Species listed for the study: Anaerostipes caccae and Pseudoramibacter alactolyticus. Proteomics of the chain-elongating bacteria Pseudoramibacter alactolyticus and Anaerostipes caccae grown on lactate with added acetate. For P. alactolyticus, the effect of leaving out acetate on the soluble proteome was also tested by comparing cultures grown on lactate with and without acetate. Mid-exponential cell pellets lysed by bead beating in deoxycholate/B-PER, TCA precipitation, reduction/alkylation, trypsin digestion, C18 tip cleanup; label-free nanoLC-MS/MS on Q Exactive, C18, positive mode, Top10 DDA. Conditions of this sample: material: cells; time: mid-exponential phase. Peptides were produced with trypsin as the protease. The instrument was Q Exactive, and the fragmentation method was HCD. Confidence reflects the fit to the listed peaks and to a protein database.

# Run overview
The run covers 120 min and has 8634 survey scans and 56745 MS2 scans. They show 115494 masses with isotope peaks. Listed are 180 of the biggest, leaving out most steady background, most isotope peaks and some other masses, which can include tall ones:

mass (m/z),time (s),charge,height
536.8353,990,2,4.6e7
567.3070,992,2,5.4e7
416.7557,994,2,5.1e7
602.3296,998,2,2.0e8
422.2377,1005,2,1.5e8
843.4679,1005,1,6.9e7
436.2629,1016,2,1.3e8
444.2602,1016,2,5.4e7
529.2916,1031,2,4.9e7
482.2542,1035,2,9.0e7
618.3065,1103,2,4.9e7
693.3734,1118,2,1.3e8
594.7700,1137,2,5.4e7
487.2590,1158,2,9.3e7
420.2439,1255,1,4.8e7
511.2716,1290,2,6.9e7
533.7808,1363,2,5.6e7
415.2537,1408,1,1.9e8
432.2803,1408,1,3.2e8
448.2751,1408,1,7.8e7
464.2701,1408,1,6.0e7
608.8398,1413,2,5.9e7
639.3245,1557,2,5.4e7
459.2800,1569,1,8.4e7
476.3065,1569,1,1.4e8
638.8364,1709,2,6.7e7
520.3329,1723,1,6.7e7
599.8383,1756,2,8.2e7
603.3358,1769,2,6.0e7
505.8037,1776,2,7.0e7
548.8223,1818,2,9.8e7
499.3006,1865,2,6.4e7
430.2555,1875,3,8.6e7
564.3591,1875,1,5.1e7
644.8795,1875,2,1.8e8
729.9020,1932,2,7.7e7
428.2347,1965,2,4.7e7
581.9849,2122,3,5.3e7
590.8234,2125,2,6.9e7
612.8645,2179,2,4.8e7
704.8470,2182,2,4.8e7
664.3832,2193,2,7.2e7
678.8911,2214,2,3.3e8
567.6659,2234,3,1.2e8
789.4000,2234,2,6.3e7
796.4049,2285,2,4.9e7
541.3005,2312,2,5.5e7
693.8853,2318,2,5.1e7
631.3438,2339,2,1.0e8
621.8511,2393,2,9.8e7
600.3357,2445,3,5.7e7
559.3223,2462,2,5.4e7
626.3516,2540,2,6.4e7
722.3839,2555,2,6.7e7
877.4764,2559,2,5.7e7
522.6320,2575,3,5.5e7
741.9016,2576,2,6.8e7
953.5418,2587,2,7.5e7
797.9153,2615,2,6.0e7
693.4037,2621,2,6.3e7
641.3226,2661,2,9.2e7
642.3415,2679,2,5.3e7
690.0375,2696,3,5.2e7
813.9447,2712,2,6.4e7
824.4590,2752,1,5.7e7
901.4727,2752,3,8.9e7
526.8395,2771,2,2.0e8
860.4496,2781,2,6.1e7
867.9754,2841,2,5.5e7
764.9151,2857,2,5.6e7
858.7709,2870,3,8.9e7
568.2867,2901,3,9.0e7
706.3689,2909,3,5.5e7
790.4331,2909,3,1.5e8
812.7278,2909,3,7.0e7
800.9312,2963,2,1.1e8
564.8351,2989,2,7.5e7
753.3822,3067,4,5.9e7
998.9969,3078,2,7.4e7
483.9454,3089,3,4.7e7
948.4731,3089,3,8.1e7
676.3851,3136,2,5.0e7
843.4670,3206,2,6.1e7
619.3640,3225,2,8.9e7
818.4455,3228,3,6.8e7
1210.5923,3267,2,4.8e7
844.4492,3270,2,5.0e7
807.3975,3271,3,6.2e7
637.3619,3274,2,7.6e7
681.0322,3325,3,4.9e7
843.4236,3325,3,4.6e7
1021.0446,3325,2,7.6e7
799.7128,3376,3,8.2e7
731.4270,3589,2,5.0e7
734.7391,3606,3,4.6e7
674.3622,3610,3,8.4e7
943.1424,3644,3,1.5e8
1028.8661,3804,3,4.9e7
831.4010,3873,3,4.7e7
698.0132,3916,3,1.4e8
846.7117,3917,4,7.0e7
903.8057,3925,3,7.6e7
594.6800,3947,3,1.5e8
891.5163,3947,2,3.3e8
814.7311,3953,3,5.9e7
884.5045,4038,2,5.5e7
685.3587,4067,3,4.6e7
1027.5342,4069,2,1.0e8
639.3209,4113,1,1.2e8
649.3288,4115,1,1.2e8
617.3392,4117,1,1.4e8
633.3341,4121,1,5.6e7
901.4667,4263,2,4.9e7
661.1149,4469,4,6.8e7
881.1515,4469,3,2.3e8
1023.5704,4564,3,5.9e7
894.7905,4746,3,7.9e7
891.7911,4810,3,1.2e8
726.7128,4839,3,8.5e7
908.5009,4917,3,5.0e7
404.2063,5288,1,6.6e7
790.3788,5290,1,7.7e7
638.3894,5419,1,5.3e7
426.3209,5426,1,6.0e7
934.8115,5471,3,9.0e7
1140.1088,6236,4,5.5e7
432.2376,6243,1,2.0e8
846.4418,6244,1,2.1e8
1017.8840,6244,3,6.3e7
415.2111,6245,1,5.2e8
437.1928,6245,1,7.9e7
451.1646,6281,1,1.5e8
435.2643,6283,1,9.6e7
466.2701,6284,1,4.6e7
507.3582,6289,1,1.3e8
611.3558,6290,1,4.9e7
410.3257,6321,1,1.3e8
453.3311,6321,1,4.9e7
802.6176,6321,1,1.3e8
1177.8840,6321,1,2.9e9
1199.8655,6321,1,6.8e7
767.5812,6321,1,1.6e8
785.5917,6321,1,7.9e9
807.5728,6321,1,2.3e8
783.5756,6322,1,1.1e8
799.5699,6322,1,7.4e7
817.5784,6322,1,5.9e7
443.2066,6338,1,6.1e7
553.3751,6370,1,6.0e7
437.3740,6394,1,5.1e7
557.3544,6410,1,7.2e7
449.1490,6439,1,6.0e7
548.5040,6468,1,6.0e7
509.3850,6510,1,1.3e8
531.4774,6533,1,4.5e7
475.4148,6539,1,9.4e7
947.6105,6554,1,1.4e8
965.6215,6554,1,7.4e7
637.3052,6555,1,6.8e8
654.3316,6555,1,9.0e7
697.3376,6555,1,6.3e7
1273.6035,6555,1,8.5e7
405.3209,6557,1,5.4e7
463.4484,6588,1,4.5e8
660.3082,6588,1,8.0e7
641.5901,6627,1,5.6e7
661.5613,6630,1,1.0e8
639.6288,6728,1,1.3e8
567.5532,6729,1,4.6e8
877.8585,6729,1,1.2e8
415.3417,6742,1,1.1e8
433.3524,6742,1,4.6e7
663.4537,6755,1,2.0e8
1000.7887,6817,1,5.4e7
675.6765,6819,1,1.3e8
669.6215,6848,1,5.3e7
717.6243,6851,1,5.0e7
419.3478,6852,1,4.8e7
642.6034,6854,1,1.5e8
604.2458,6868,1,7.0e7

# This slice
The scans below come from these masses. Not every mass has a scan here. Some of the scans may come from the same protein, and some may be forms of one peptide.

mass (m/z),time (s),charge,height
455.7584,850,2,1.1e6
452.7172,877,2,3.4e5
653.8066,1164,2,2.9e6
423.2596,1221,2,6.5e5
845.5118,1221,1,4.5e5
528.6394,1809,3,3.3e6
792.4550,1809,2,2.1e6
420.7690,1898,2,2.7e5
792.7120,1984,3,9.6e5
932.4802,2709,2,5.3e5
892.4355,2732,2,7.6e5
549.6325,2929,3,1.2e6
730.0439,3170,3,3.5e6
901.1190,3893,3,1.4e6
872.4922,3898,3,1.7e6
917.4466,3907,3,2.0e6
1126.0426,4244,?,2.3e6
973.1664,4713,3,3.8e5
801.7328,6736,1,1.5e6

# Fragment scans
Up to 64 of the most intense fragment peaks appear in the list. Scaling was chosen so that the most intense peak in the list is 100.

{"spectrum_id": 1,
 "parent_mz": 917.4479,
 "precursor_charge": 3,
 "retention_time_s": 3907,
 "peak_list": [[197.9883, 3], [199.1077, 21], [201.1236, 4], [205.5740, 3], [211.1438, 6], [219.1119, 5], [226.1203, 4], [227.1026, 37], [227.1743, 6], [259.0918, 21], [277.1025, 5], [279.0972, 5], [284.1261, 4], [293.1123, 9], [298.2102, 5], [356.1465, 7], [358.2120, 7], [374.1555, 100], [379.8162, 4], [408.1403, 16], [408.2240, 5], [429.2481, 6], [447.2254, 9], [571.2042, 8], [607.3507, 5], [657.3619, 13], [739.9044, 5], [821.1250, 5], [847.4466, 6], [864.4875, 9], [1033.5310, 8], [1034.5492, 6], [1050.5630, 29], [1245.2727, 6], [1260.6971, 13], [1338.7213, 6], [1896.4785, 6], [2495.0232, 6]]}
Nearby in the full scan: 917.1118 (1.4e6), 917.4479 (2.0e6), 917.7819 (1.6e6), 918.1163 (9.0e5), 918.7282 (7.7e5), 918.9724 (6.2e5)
What each peak is:
- y2+, 277.1025
- y3+, 374.1555
- b2+, 227.1743
- b3+, 298.2102
- b9+, 864.4875
- b11+, 1050.5630
- b13+, 1260.6971
- y2-H2O+, 259.0918
- y3-H2O+, 356.1465
- b11-NH3+, 1033.5310
- internal EP-CO, 199.1077
- internal PL, 211.1438
- internal FA, 219.1119
- internal EP, 227.1026
- internal DY, 279.0972
- internal GEP, 284.1261
- internal YE, 293.1123
- internal PLF, 358.2120
- internal YED, 408.1403
- internal PLFA, 429.2481
- internal FAID, 447.2254
- internal DYYE, 571.2042
- internal PLFAID, 657.3619
Best candidate: LLANGPVQAGEPLFAIDYYEDVPEE with an M+1 precursor - fairly confident
Source protein: PTS system, glucose-like IIB component (HMP0721_1364, E6MH79)

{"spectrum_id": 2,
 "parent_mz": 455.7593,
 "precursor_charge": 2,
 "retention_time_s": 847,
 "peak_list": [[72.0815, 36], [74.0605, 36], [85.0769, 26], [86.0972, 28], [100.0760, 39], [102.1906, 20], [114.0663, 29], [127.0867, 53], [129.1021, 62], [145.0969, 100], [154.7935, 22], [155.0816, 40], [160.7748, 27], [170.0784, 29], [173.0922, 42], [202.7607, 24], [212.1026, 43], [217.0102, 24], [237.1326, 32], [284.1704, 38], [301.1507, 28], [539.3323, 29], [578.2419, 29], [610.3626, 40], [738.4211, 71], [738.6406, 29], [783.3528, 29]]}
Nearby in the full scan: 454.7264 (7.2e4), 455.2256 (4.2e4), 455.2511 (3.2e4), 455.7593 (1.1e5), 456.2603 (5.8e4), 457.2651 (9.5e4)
What each peak is:
- y2+, 284.1704
- y5+, 539.3323
- y6+, 610.3626
- y8+, 738.4211
- b2+, 173.0922
- b4+, 301.1507
- y1-H2O+, 129.1021
- b2-H2O+, 155.0816
- b3-H2O+, 212.1026
- a2+, 145.0969
- internal VH, 237.1326
- Imm-V, 72.0815
- Imm-T, 74.0605
Best candidate: ATGAAGVVHK - fairly confident
Source protein: PTS system, glucose-like IIB component (HMP0721_1364, E6MH79)

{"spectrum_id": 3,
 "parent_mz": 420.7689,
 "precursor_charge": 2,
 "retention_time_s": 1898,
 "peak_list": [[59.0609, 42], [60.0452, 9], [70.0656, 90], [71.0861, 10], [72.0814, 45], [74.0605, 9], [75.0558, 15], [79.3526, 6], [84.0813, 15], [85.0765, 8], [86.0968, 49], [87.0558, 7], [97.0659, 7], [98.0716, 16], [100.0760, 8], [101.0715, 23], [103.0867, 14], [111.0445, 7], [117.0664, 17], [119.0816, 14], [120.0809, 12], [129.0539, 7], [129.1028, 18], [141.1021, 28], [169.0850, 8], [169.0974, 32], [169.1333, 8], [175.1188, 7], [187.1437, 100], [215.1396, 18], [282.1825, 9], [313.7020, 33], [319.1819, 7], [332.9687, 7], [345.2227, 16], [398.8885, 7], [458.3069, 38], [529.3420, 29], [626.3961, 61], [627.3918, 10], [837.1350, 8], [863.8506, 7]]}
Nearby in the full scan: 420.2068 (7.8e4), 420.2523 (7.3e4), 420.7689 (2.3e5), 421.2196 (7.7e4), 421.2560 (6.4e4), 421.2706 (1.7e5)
What each peak is:
- y1+, 175.1188
- y3+, 345.2227
- y4+, 458.3069
- y5+, 529.3420
- y6+, 626.3961
- y6++, 313.7020
- b2+, 215.1396
- a1+, 74.0605
- a2+, 187.1437
- internal PA-CO, 141.1021
- internal PA, 169.0974
- internal LPA, 282.1825
- Imm-P, 70.0656
- Imm-L/I, 86.0968
Best candidate: TLPALLGR - confident
Source protein: Putative 1,4-dihydroxy-2-naphthoate octaprenyltransferase (HMP0721_2475, E6MKD9)

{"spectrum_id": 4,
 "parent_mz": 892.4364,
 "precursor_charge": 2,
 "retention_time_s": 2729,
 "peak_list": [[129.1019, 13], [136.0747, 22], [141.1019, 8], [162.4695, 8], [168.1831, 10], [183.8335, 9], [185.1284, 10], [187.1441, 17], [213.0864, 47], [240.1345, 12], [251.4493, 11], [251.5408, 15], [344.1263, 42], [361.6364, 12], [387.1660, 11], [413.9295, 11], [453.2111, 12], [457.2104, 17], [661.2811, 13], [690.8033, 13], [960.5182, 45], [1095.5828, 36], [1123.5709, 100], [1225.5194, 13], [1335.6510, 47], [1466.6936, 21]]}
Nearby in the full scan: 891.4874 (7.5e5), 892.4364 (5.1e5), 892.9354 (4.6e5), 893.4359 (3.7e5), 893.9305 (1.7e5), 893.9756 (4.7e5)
What each peak is:
- y6+, 661.2811
- b8+, 960.5182
- b9+, 1123.5709
- b11+, 1335.6510
- b12+, 1466.6936
- a2+, 187.1441
- a9+, 1095.5828
- internal IA, 185.1284
- internal PD, 213.0864
- internal PDM, 344.1263
- internal PDMI, 457.2104
- Imm-Y, 136.0747
Best candidate: TLTDRYPLYPDMIAD - leaning
Source protein: Serine hydroxymethyltransferase (glyA, E6MI30), if the peptide is right

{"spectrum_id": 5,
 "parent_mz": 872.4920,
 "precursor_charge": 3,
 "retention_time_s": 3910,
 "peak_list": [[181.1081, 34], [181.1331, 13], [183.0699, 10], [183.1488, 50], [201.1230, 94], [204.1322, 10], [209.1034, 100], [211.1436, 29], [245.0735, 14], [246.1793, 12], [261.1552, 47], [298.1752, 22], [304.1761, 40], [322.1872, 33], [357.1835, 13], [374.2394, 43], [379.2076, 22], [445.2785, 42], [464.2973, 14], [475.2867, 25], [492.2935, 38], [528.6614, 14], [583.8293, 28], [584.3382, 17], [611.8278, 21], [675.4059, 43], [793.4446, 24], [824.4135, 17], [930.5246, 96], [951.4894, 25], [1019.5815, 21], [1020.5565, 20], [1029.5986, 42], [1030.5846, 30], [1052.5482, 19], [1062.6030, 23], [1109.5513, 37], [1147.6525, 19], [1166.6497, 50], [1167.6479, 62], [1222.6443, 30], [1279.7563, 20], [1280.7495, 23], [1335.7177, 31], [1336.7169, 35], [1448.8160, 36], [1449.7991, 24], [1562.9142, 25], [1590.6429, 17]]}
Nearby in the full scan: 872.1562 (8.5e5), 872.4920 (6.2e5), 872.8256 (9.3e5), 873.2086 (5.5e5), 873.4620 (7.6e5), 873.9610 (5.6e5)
What each peak is:
- y2+, 204.1322
- y3+, 261.1552
- y4+, 374.2394
- y5+, 445.2785
- y10+, 930.5246
- y11+, 1029.5986
- y12+, 1166.6497
- y12++, 583.8293
- y13+, 1279.7563
- y16+, 1562.9142
- b2+, 209.1034
- b3+, 322.1872
- b4+, 379.2076
- b5+, 492.2935
- b11+, 1052.5482
- b12+, 1109.5513
- b13+, 1222.6443
- b13++, 611.8278
- b14+, 1335.7177
- b15+, 1448.8160
- b16++, 793.4446
- b3-H2O+, 304.1761
- a2+, 181.1081
- a5+, 464.2973
- internal TV, 201.1230
- y12+ isotope, 1167.6479
- y13+ isotope, 1280.7495
- b14+ isotope, 1336.7169
Best candidate: HAIGLTTDSGVGLLIHVGIDTVALGGK with an M+1 precursor - confident
Source protein: PTS system, glucose-like IIB component (HMP0721_1364, E6MH79)

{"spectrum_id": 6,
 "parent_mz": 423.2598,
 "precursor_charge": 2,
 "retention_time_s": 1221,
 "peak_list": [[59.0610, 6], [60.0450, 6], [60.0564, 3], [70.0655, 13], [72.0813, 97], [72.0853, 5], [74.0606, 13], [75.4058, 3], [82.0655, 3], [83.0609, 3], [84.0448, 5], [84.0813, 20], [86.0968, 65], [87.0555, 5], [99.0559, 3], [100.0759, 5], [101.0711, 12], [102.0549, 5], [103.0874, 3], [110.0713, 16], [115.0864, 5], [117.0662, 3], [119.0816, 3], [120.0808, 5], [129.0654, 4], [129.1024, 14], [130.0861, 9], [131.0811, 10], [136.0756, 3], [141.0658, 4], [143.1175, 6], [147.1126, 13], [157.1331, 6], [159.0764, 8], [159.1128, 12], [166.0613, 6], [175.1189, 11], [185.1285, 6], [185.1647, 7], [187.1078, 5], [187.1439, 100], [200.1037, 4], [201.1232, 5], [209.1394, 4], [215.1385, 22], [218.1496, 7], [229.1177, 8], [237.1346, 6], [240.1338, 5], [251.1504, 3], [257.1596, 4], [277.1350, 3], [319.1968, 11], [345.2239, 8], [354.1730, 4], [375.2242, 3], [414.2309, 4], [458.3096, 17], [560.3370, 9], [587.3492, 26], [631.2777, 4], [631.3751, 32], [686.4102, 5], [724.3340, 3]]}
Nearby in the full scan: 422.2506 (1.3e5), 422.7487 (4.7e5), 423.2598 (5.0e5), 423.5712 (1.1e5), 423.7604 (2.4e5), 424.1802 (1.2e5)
What each peak is:
- y1+, 147.1126
- y2+, 218.1496
- y3+, 319.1968
- y6+, 560.3370
- y7+, 631.3751
- b2+, 215.1385
- b5+, 414.2309
- y1-H2O+, 129.1024
- y1-NH3+, 130.0861
- y2-NH3+, 201.1232
- a1+, 74.0606
- a2+, 187.1439
- internal AGA, 200.1037
- Imm-K-NH3, 84.0813
- Imm-L/I, 86.0968
Best candidate: TLAGALTAK - confident
Source protein: Serine hydroxymethyltransferase (glyA, E6MI30)

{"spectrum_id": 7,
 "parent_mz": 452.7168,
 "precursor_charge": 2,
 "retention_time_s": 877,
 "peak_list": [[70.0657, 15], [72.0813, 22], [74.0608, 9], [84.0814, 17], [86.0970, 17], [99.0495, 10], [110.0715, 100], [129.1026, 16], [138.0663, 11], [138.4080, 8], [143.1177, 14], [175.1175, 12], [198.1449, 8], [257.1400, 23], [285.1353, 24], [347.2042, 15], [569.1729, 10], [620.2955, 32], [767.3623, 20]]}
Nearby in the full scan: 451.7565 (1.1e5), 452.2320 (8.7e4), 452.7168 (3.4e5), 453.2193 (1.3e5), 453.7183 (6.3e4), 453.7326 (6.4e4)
What each peak is:
- y1+, 175.1175
- y3+, 347.2042
- y6+, 620.2955
- y7+, 767.3623
- b2+, 285.1353
- a2+, 257.1400
- Imm-T, 74.0608
- Imm-H, 110.0715
Best candidate: HFSADATR - confident
Source protein: PTS system, glucose-like IIB component (HMP0721_1364, E6MH79)

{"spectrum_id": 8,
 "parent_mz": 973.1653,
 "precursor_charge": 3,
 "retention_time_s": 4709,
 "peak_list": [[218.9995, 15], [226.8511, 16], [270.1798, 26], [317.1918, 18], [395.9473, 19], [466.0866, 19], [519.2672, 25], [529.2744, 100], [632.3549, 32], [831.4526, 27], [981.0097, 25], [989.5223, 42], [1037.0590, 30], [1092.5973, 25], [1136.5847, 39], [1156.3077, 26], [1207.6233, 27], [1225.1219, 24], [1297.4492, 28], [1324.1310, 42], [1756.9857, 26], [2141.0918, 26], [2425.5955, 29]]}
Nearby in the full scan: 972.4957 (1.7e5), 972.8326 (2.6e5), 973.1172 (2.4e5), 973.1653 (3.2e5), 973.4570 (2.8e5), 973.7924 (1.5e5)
What each peak is:
- y3+, 317.1918
- y5+, 529.2744
- b3+, 270.1798
- b21++, 1136.5847
Best candidate: GLVEADMQIIADAFEDALIKKDPDAAR with an M+2 precursor - tentative / GLVEADMQ(deam)IIADAFEDALIKKDPDAAR with an M+1 precursor - doubtful
Source protein: Serine hydroxymethyltransferase (glyA, E6MI30), if the peptide is right

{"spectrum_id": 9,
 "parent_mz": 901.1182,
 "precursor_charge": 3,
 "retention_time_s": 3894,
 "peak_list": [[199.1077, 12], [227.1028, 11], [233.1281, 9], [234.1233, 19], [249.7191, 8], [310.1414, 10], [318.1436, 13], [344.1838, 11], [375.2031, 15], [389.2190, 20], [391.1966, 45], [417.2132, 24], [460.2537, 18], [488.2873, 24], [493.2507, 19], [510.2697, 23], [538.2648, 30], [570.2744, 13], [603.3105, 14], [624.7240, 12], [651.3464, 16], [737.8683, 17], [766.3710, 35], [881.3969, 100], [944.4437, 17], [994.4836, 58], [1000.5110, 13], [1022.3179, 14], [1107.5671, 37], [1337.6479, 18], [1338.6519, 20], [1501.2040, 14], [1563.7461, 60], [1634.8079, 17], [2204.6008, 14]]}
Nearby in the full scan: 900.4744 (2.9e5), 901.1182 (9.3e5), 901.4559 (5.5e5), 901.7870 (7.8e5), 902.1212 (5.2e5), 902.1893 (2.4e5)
What each peak is:
- y4+, 488.2873
- y5+, 603.3105
- y6+, 766.3710
- y7+, 881.3969
- y8+, 994.4836
- y9+, 1107.5671
- y11+, 1337.6479
- y13+, 1563.7461
- y14+, 1634.8079
- b3+, 391.1966
- b4+, 538.2648
- b5+, 651.3464
- a4+, 510.2697
- internal PE-CO, 199.1077
- internal PE, 227.1028
- internal PYG, 318.1436
- internal TEL, 344.1838
- internal NFI, 375.2031
- internal PYGV, 417.2132
- internal PETEL, 570.2744
- y11+ isotope, 1338.6519
Best candidate: LYNFIPYGVAPETELIDYDAIER - confident
Source protein: Serine hydroxymethyltransferase (glyA, E6MI30)

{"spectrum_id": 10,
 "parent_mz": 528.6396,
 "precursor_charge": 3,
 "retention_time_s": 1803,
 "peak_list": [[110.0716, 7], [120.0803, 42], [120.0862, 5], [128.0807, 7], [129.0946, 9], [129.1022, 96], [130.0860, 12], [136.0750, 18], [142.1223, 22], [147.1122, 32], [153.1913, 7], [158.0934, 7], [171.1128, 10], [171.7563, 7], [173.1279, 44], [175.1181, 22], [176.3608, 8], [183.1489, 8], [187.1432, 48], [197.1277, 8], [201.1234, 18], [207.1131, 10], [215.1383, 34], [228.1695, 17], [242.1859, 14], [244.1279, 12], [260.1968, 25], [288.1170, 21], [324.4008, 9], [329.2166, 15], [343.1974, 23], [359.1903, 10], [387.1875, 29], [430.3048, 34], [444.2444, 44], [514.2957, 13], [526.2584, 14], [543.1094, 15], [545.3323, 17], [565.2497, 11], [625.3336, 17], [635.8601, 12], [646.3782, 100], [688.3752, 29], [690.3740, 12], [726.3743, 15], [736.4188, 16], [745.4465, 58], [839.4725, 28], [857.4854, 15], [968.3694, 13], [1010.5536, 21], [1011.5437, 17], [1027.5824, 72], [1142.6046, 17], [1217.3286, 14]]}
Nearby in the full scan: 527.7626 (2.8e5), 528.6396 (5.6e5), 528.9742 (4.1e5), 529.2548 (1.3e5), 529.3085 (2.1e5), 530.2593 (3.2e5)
What each peak is:
- y1+, 147.1122
- y2+, 260.1968
- y4+, 430.3048
- y5+, 545.3323
- y6+, 646.3782
- y7+, 745.4465
- y10+, 1027.5824
- y10++, 514.2957
- y11+, 1142.6046
- y12++, 635.8601
- b2+, 215.1383
- b8+, 839.4725
- y1-H2O+, 129.1022
- y1-NH3+, 130.0860
- y2-H2O+, 242.1859
- y10-NH3+, 1010.5536
- b2-H2O+, 197.1277
- a2+, 187.1432
- internal AV, 171.1128
- internal TV-CO, 173.1279
- internal TV, 201.1234
- internal VK, 228.1695
- internal KD, 244.1279
- internal TVK, 329.2166
- internal VKD, 343.1974
- internal VTDA, 387.1875
- internal TVKD, 444.2444
Best candidate: ITVKDPGQVTDAVLK - confident
Source protein: PTS system, glucose-like IIB component (HMP0721_1364, E6MH79)

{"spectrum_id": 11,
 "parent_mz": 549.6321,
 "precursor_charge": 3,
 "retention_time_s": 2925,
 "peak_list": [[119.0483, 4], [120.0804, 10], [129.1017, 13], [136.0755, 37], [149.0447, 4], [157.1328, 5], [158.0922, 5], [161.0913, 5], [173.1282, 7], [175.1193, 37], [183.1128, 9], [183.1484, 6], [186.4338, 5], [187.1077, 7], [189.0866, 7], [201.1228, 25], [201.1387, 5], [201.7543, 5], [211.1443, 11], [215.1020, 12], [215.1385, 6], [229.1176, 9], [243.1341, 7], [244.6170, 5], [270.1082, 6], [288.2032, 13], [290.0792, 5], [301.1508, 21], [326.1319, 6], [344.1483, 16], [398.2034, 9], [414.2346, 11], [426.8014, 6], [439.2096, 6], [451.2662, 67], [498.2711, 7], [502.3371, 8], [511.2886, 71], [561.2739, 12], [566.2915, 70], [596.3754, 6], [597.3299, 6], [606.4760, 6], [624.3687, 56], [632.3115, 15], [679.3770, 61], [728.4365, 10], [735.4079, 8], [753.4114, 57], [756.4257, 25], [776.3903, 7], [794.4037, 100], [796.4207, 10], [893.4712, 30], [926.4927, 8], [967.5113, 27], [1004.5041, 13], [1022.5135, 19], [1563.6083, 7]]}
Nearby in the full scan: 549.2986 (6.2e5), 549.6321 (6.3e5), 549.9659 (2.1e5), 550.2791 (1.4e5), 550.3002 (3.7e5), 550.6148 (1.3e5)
What each peak is:
- y1+, 175.1193
- y2+, 288.2032
- y3+, 451.2662
- y4+, 566.2915
- y5+, 679.3770
- y6+, 794.4037
- y7+, 893.4712
- y8+, 1022.5135
- b3+, 301.1508
- b4+, 398.2034
- b5+, 511.2886
- b6+, 624.3687
- b7+, 753.4114
- b9+, 967.5113
- y1-NH3+, 158.0922
- y6-H2O+, 776.3903
- y8-H2O+, 1004.5041
- b7-H2O+, 735.4079
- a6+, 596.3754
- internal PL-CO, 183.1484
- internal VD-CO, 187.1077
- internal EV-CO, 201.1228
- internal PL, 211.1443
- internal VD, 215.1020
- internal LE-CO, 215.1385
- internal EV, 229.1176
- internal LE, 243.1341
- internal GDP, 270.1082
- Imm-Y, 136.0755
Best candidate: KGDPLLEVDLDYLR with an M+1 precursor - confident
Source protein: PTS system, glucose-like IIB component (HMP0721_1364, E6MH79)

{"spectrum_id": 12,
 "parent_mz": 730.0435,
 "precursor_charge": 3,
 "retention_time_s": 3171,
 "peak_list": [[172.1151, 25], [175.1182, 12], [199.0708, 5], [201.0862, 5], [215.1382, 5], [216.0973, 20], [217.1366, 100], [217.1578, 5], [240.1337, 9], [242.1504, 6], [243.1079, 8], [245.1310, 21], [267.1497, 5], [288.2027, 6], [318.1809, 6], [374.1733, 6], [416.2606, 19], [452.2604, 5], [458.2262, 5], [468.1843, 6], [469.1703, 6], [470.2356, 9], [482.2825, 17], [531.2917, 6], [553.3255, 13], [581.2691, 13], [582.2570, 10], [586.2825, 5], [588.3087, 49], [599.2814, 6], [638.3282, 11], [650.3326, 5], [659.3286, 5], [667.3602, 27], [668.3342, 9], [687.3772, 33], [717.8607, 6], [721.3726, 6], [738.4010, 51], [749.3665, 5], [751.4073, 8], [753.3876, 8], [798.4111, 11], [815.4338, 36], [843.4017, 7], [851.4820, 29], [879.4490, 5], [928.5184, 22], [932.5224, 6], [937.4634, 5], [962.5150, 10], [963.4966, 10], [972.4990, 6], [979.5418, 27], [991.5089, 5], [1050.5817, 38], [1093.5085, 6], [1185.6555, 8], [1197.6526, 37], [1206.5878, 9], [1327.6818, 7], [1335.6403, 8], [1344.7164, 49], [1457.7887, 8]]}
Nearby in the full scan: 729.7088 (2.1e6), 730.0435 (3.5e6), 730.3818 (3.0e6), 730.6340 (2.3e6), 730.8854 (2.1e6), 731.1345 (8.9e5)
What each peak is:
- y1+, 175.1182
- y2+, 288.2027
- y4+, 482.2825
- y5+, 553.3255
- y6+, 667.3602
- y7+, 738.4010
- y8+, 851.4820
- y9+, 979.5418
- y10+, 1050.5817
- y11+, 1197.6526
- y12+, 1344.7164
- y13+, 1457.7887
- b2+, 245.1310
- b3+, 374.1733
- b8+, 843.4017
- y6-NH3+, 650.3326
- y7-NH3+, 721.3726
- y9-NH3+, 962.5150
- y12-NH3+, 1327.6818
- a2+, 217.1366
- internal QL, 242.1504
- internal QN, 243.1079
Best candidate: MIEGGQNIFFAQLANAGHIR with an M+1 precursor - confident
Source protein: PTS system, glucose-like IIB component (HMP0721_1364, E6MH79)

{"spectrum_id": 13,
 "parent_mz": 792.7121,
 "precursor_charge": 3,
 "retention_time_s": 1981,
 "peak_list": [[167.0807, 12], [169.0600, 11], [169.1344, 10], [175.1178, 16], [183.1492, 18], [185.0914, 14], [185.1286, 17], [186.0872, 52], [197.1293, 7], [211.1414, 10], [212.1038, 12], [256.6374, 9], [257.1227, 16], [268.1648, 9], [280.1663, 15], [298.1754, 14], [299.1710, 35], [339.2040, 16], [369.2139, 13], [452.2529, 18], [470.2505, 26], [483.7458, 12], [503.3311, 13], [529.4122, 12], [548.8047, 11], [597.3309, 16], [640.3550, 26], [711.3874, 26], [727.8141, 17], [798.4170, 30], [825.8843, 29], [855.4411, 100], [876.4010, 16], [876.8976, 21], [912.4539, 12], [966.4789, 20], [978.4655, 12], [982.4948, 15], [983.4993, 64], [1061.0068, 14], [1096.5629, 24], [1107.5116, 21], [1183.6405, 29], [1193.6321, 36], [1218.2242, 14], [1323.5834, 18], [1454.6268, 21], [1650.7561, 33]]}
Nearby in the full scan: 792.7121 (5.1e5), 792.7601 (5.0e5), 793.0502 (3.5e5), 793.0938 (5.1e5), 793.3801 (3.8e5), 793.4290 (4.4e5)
What each peak is:
- y1+, 175.1178
- y4+, 503.3311
- y8+, 978.4655
- y9+, 1107.5116
- y11+, 1323.5834
- y12+, 1454.6268
- y12++, 727.8141
- y14+, 1650.7561
- y14++, 825.8843
- y15++, 876.4010
- b2+, 186.0872
- b3+, 257.1227
- b2-NH3+, 169.0600
- internal PSL-H2O, 280.1663
- internal PSL, 298.1754
- internal APSL, 369.2139
- y15++ isotope, 876.8976
Best candidate: ANAPSLATPVMDTEMNDDKTVR - fairly confident
Source protein: PTS system, glucose-like IIB component (HMP0721_1364, E6MH79)

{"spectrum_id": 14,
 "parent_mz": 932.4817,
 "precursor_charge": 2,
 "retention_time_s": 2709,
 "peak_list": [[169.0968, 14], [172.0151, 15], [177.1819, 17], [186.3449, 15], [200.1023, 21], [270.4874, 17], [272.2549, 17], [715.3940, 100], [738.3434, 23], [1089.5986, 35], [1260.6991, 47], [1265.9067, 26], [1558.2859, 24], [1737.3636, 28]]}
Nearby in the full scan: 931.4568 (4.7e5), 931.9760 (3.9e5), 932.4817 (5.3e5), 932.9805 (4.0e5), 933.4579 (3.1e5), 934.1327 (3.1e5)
What each peak is:
- y7+, 715.3940
- y11+, 1089.5986
Best candidate: SSGSGVEGLGFAVPIDTAAK with an M+1 precursor - tentative
Source protein: PDZ/DHR/GLGF domain protein (HMP0721_0577, E6MEZ4), if the peptide is right

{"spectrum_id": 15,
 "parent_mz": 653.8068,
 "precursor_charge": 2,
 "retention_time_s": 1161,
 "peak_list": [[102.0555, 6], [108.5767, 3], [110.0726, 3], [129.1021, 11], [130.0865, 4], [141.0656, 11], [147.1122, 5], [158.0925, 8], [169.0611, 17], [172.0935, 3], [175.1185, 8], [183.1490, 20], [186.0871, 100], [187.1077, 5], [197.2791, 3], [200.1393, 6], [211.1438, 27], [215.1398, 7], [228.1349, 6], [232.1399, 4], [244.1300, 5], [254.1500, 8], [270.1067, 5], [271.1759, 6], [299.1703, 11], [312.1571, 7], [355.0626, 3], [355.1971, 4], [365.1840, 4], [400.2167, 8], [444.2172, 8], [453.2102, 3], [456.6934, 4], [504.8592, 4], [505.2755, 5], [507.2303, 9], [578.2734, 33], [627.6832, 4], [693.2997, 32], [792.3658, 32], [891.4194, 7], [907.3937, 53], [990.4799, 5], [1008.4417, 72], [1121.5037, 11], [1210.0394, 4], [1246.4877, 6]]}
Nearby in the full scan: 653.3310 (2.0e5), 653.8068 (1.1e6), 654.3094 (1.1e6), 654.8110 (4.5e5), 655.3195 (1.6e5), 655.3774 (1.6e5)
What each peak is:
- y1+, 175.1185
- y4+, 507.2303
- y5+, 578.2734
- y6+, 693.2997
- y7+, 792.3658
- y8+, 907.3937
- y9+, 1008.4417
- b2+, 186.0871
- b3+, 299.1703
- b4+, 400.2167
- b2-NH3+, 169.0611
- a2+, 158.0925
- a3+, 271.1759
- internal NI-CO, 200.1393
- internal IT, 215.1398
- internal NI, 228.1349
Best candidate: ANITDVDAC(cam)ATR - confident
Source protein: PTS system, glucose-like IIB component (HMP0721_1364, E6MH79)

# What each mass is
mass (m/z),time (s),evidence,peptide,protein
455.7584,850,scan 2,ATGAAGVVHK,"PTS system, glucose-like IIB component (E6MH79)"
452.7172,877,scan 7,HFSADATR,"PTS system, glucose-like IIB component (E6MH79)"
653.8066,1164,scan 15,ANITDVDAC(cam)ATR,"PTS system, glucose-like IIB component (E6MH79)"
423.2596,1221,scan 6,TLAGALTAK,glyA
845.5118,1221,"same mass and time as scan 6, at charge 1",TLAGALTAK,glyA
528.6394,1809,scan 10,ITVKDPGQVTDAVLK,"PTS system, glucose-like IIB component (E6MH79)"
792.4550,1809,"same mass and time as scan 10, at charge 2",ITVKDPGQVTDAVLK,"PTS system, glucose-like IIB component (E6MH79)"
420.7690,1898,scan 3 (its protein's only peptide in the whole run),TLPALLGR,"Putative 1,4-dihydroxy-2-naphthoate octaprenyltransferase (E6MKD9) (rests on one peptide)"
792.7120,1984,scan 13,ANAPSLATPVMDTEMNDDKTVR,"PTS system, glucose-like IIB component (E6MH79)"
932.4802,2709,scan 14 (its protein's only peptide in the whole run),SSGSGVEGLGFAVPIDTAAK with an M+1 precursor (uncertain),"PDZ/DHR/GLGF domain protein (E6MEZ4), if the peptide is right (rests on one peptide)"
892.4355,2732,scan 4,TLTDRYPLYPDMIAD (uncertain),"glyA, if the peptide is right"
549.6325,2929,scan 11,KGDPLLEVDLDYLR with an M+1 precursor,"PTS system, glucose-like IIB component (E6MH79)"
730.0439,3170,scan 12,MIEGGQNIFFAQLANAGHIR with an M+1 precursor,"PTS system, glucose-like IIB component (E6MH79)"
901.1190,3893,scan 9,LYNFIPYGVAPETELIDYDAIER,glyA
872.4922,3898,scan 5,HAIGLTTDSGVGLLIHVGIDTVALGGK with an M+1 precursor,"PTS system, glucose-like IIB component (E6MH79)"
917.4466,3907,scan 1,LLANGPVQAGEPLFAIDYYEDVPEE with an M+1 precursor,"PTS system, glucose-like IIB component (E6MH79)"
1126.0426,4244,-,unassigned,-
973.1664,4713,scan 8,GLVEADMQIIADAFEDALIKKDPDAAR with an M+2 precursor (only a guess),"glyA, if the peptide is right"
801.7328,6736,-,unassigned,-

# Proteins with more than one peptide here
- Scans 1, 2, 5, 7, 10, 11, 12, 13 and 15: 9 peptides of PTS system, glucose-like IIB component (HMP0721_1364, E6MH79). These scans cover residues 264-291, 480-491, 494-518, 634-660 and 674-734 of its 734 residues.
- Scans 6 and 9: 2 peptides of Serine hydroxymethyltransferase (glyA, E6MI30). These scans cover residues 137-159 and 293-301 of its 414 residues. Scans 4 and 8 may belong here too.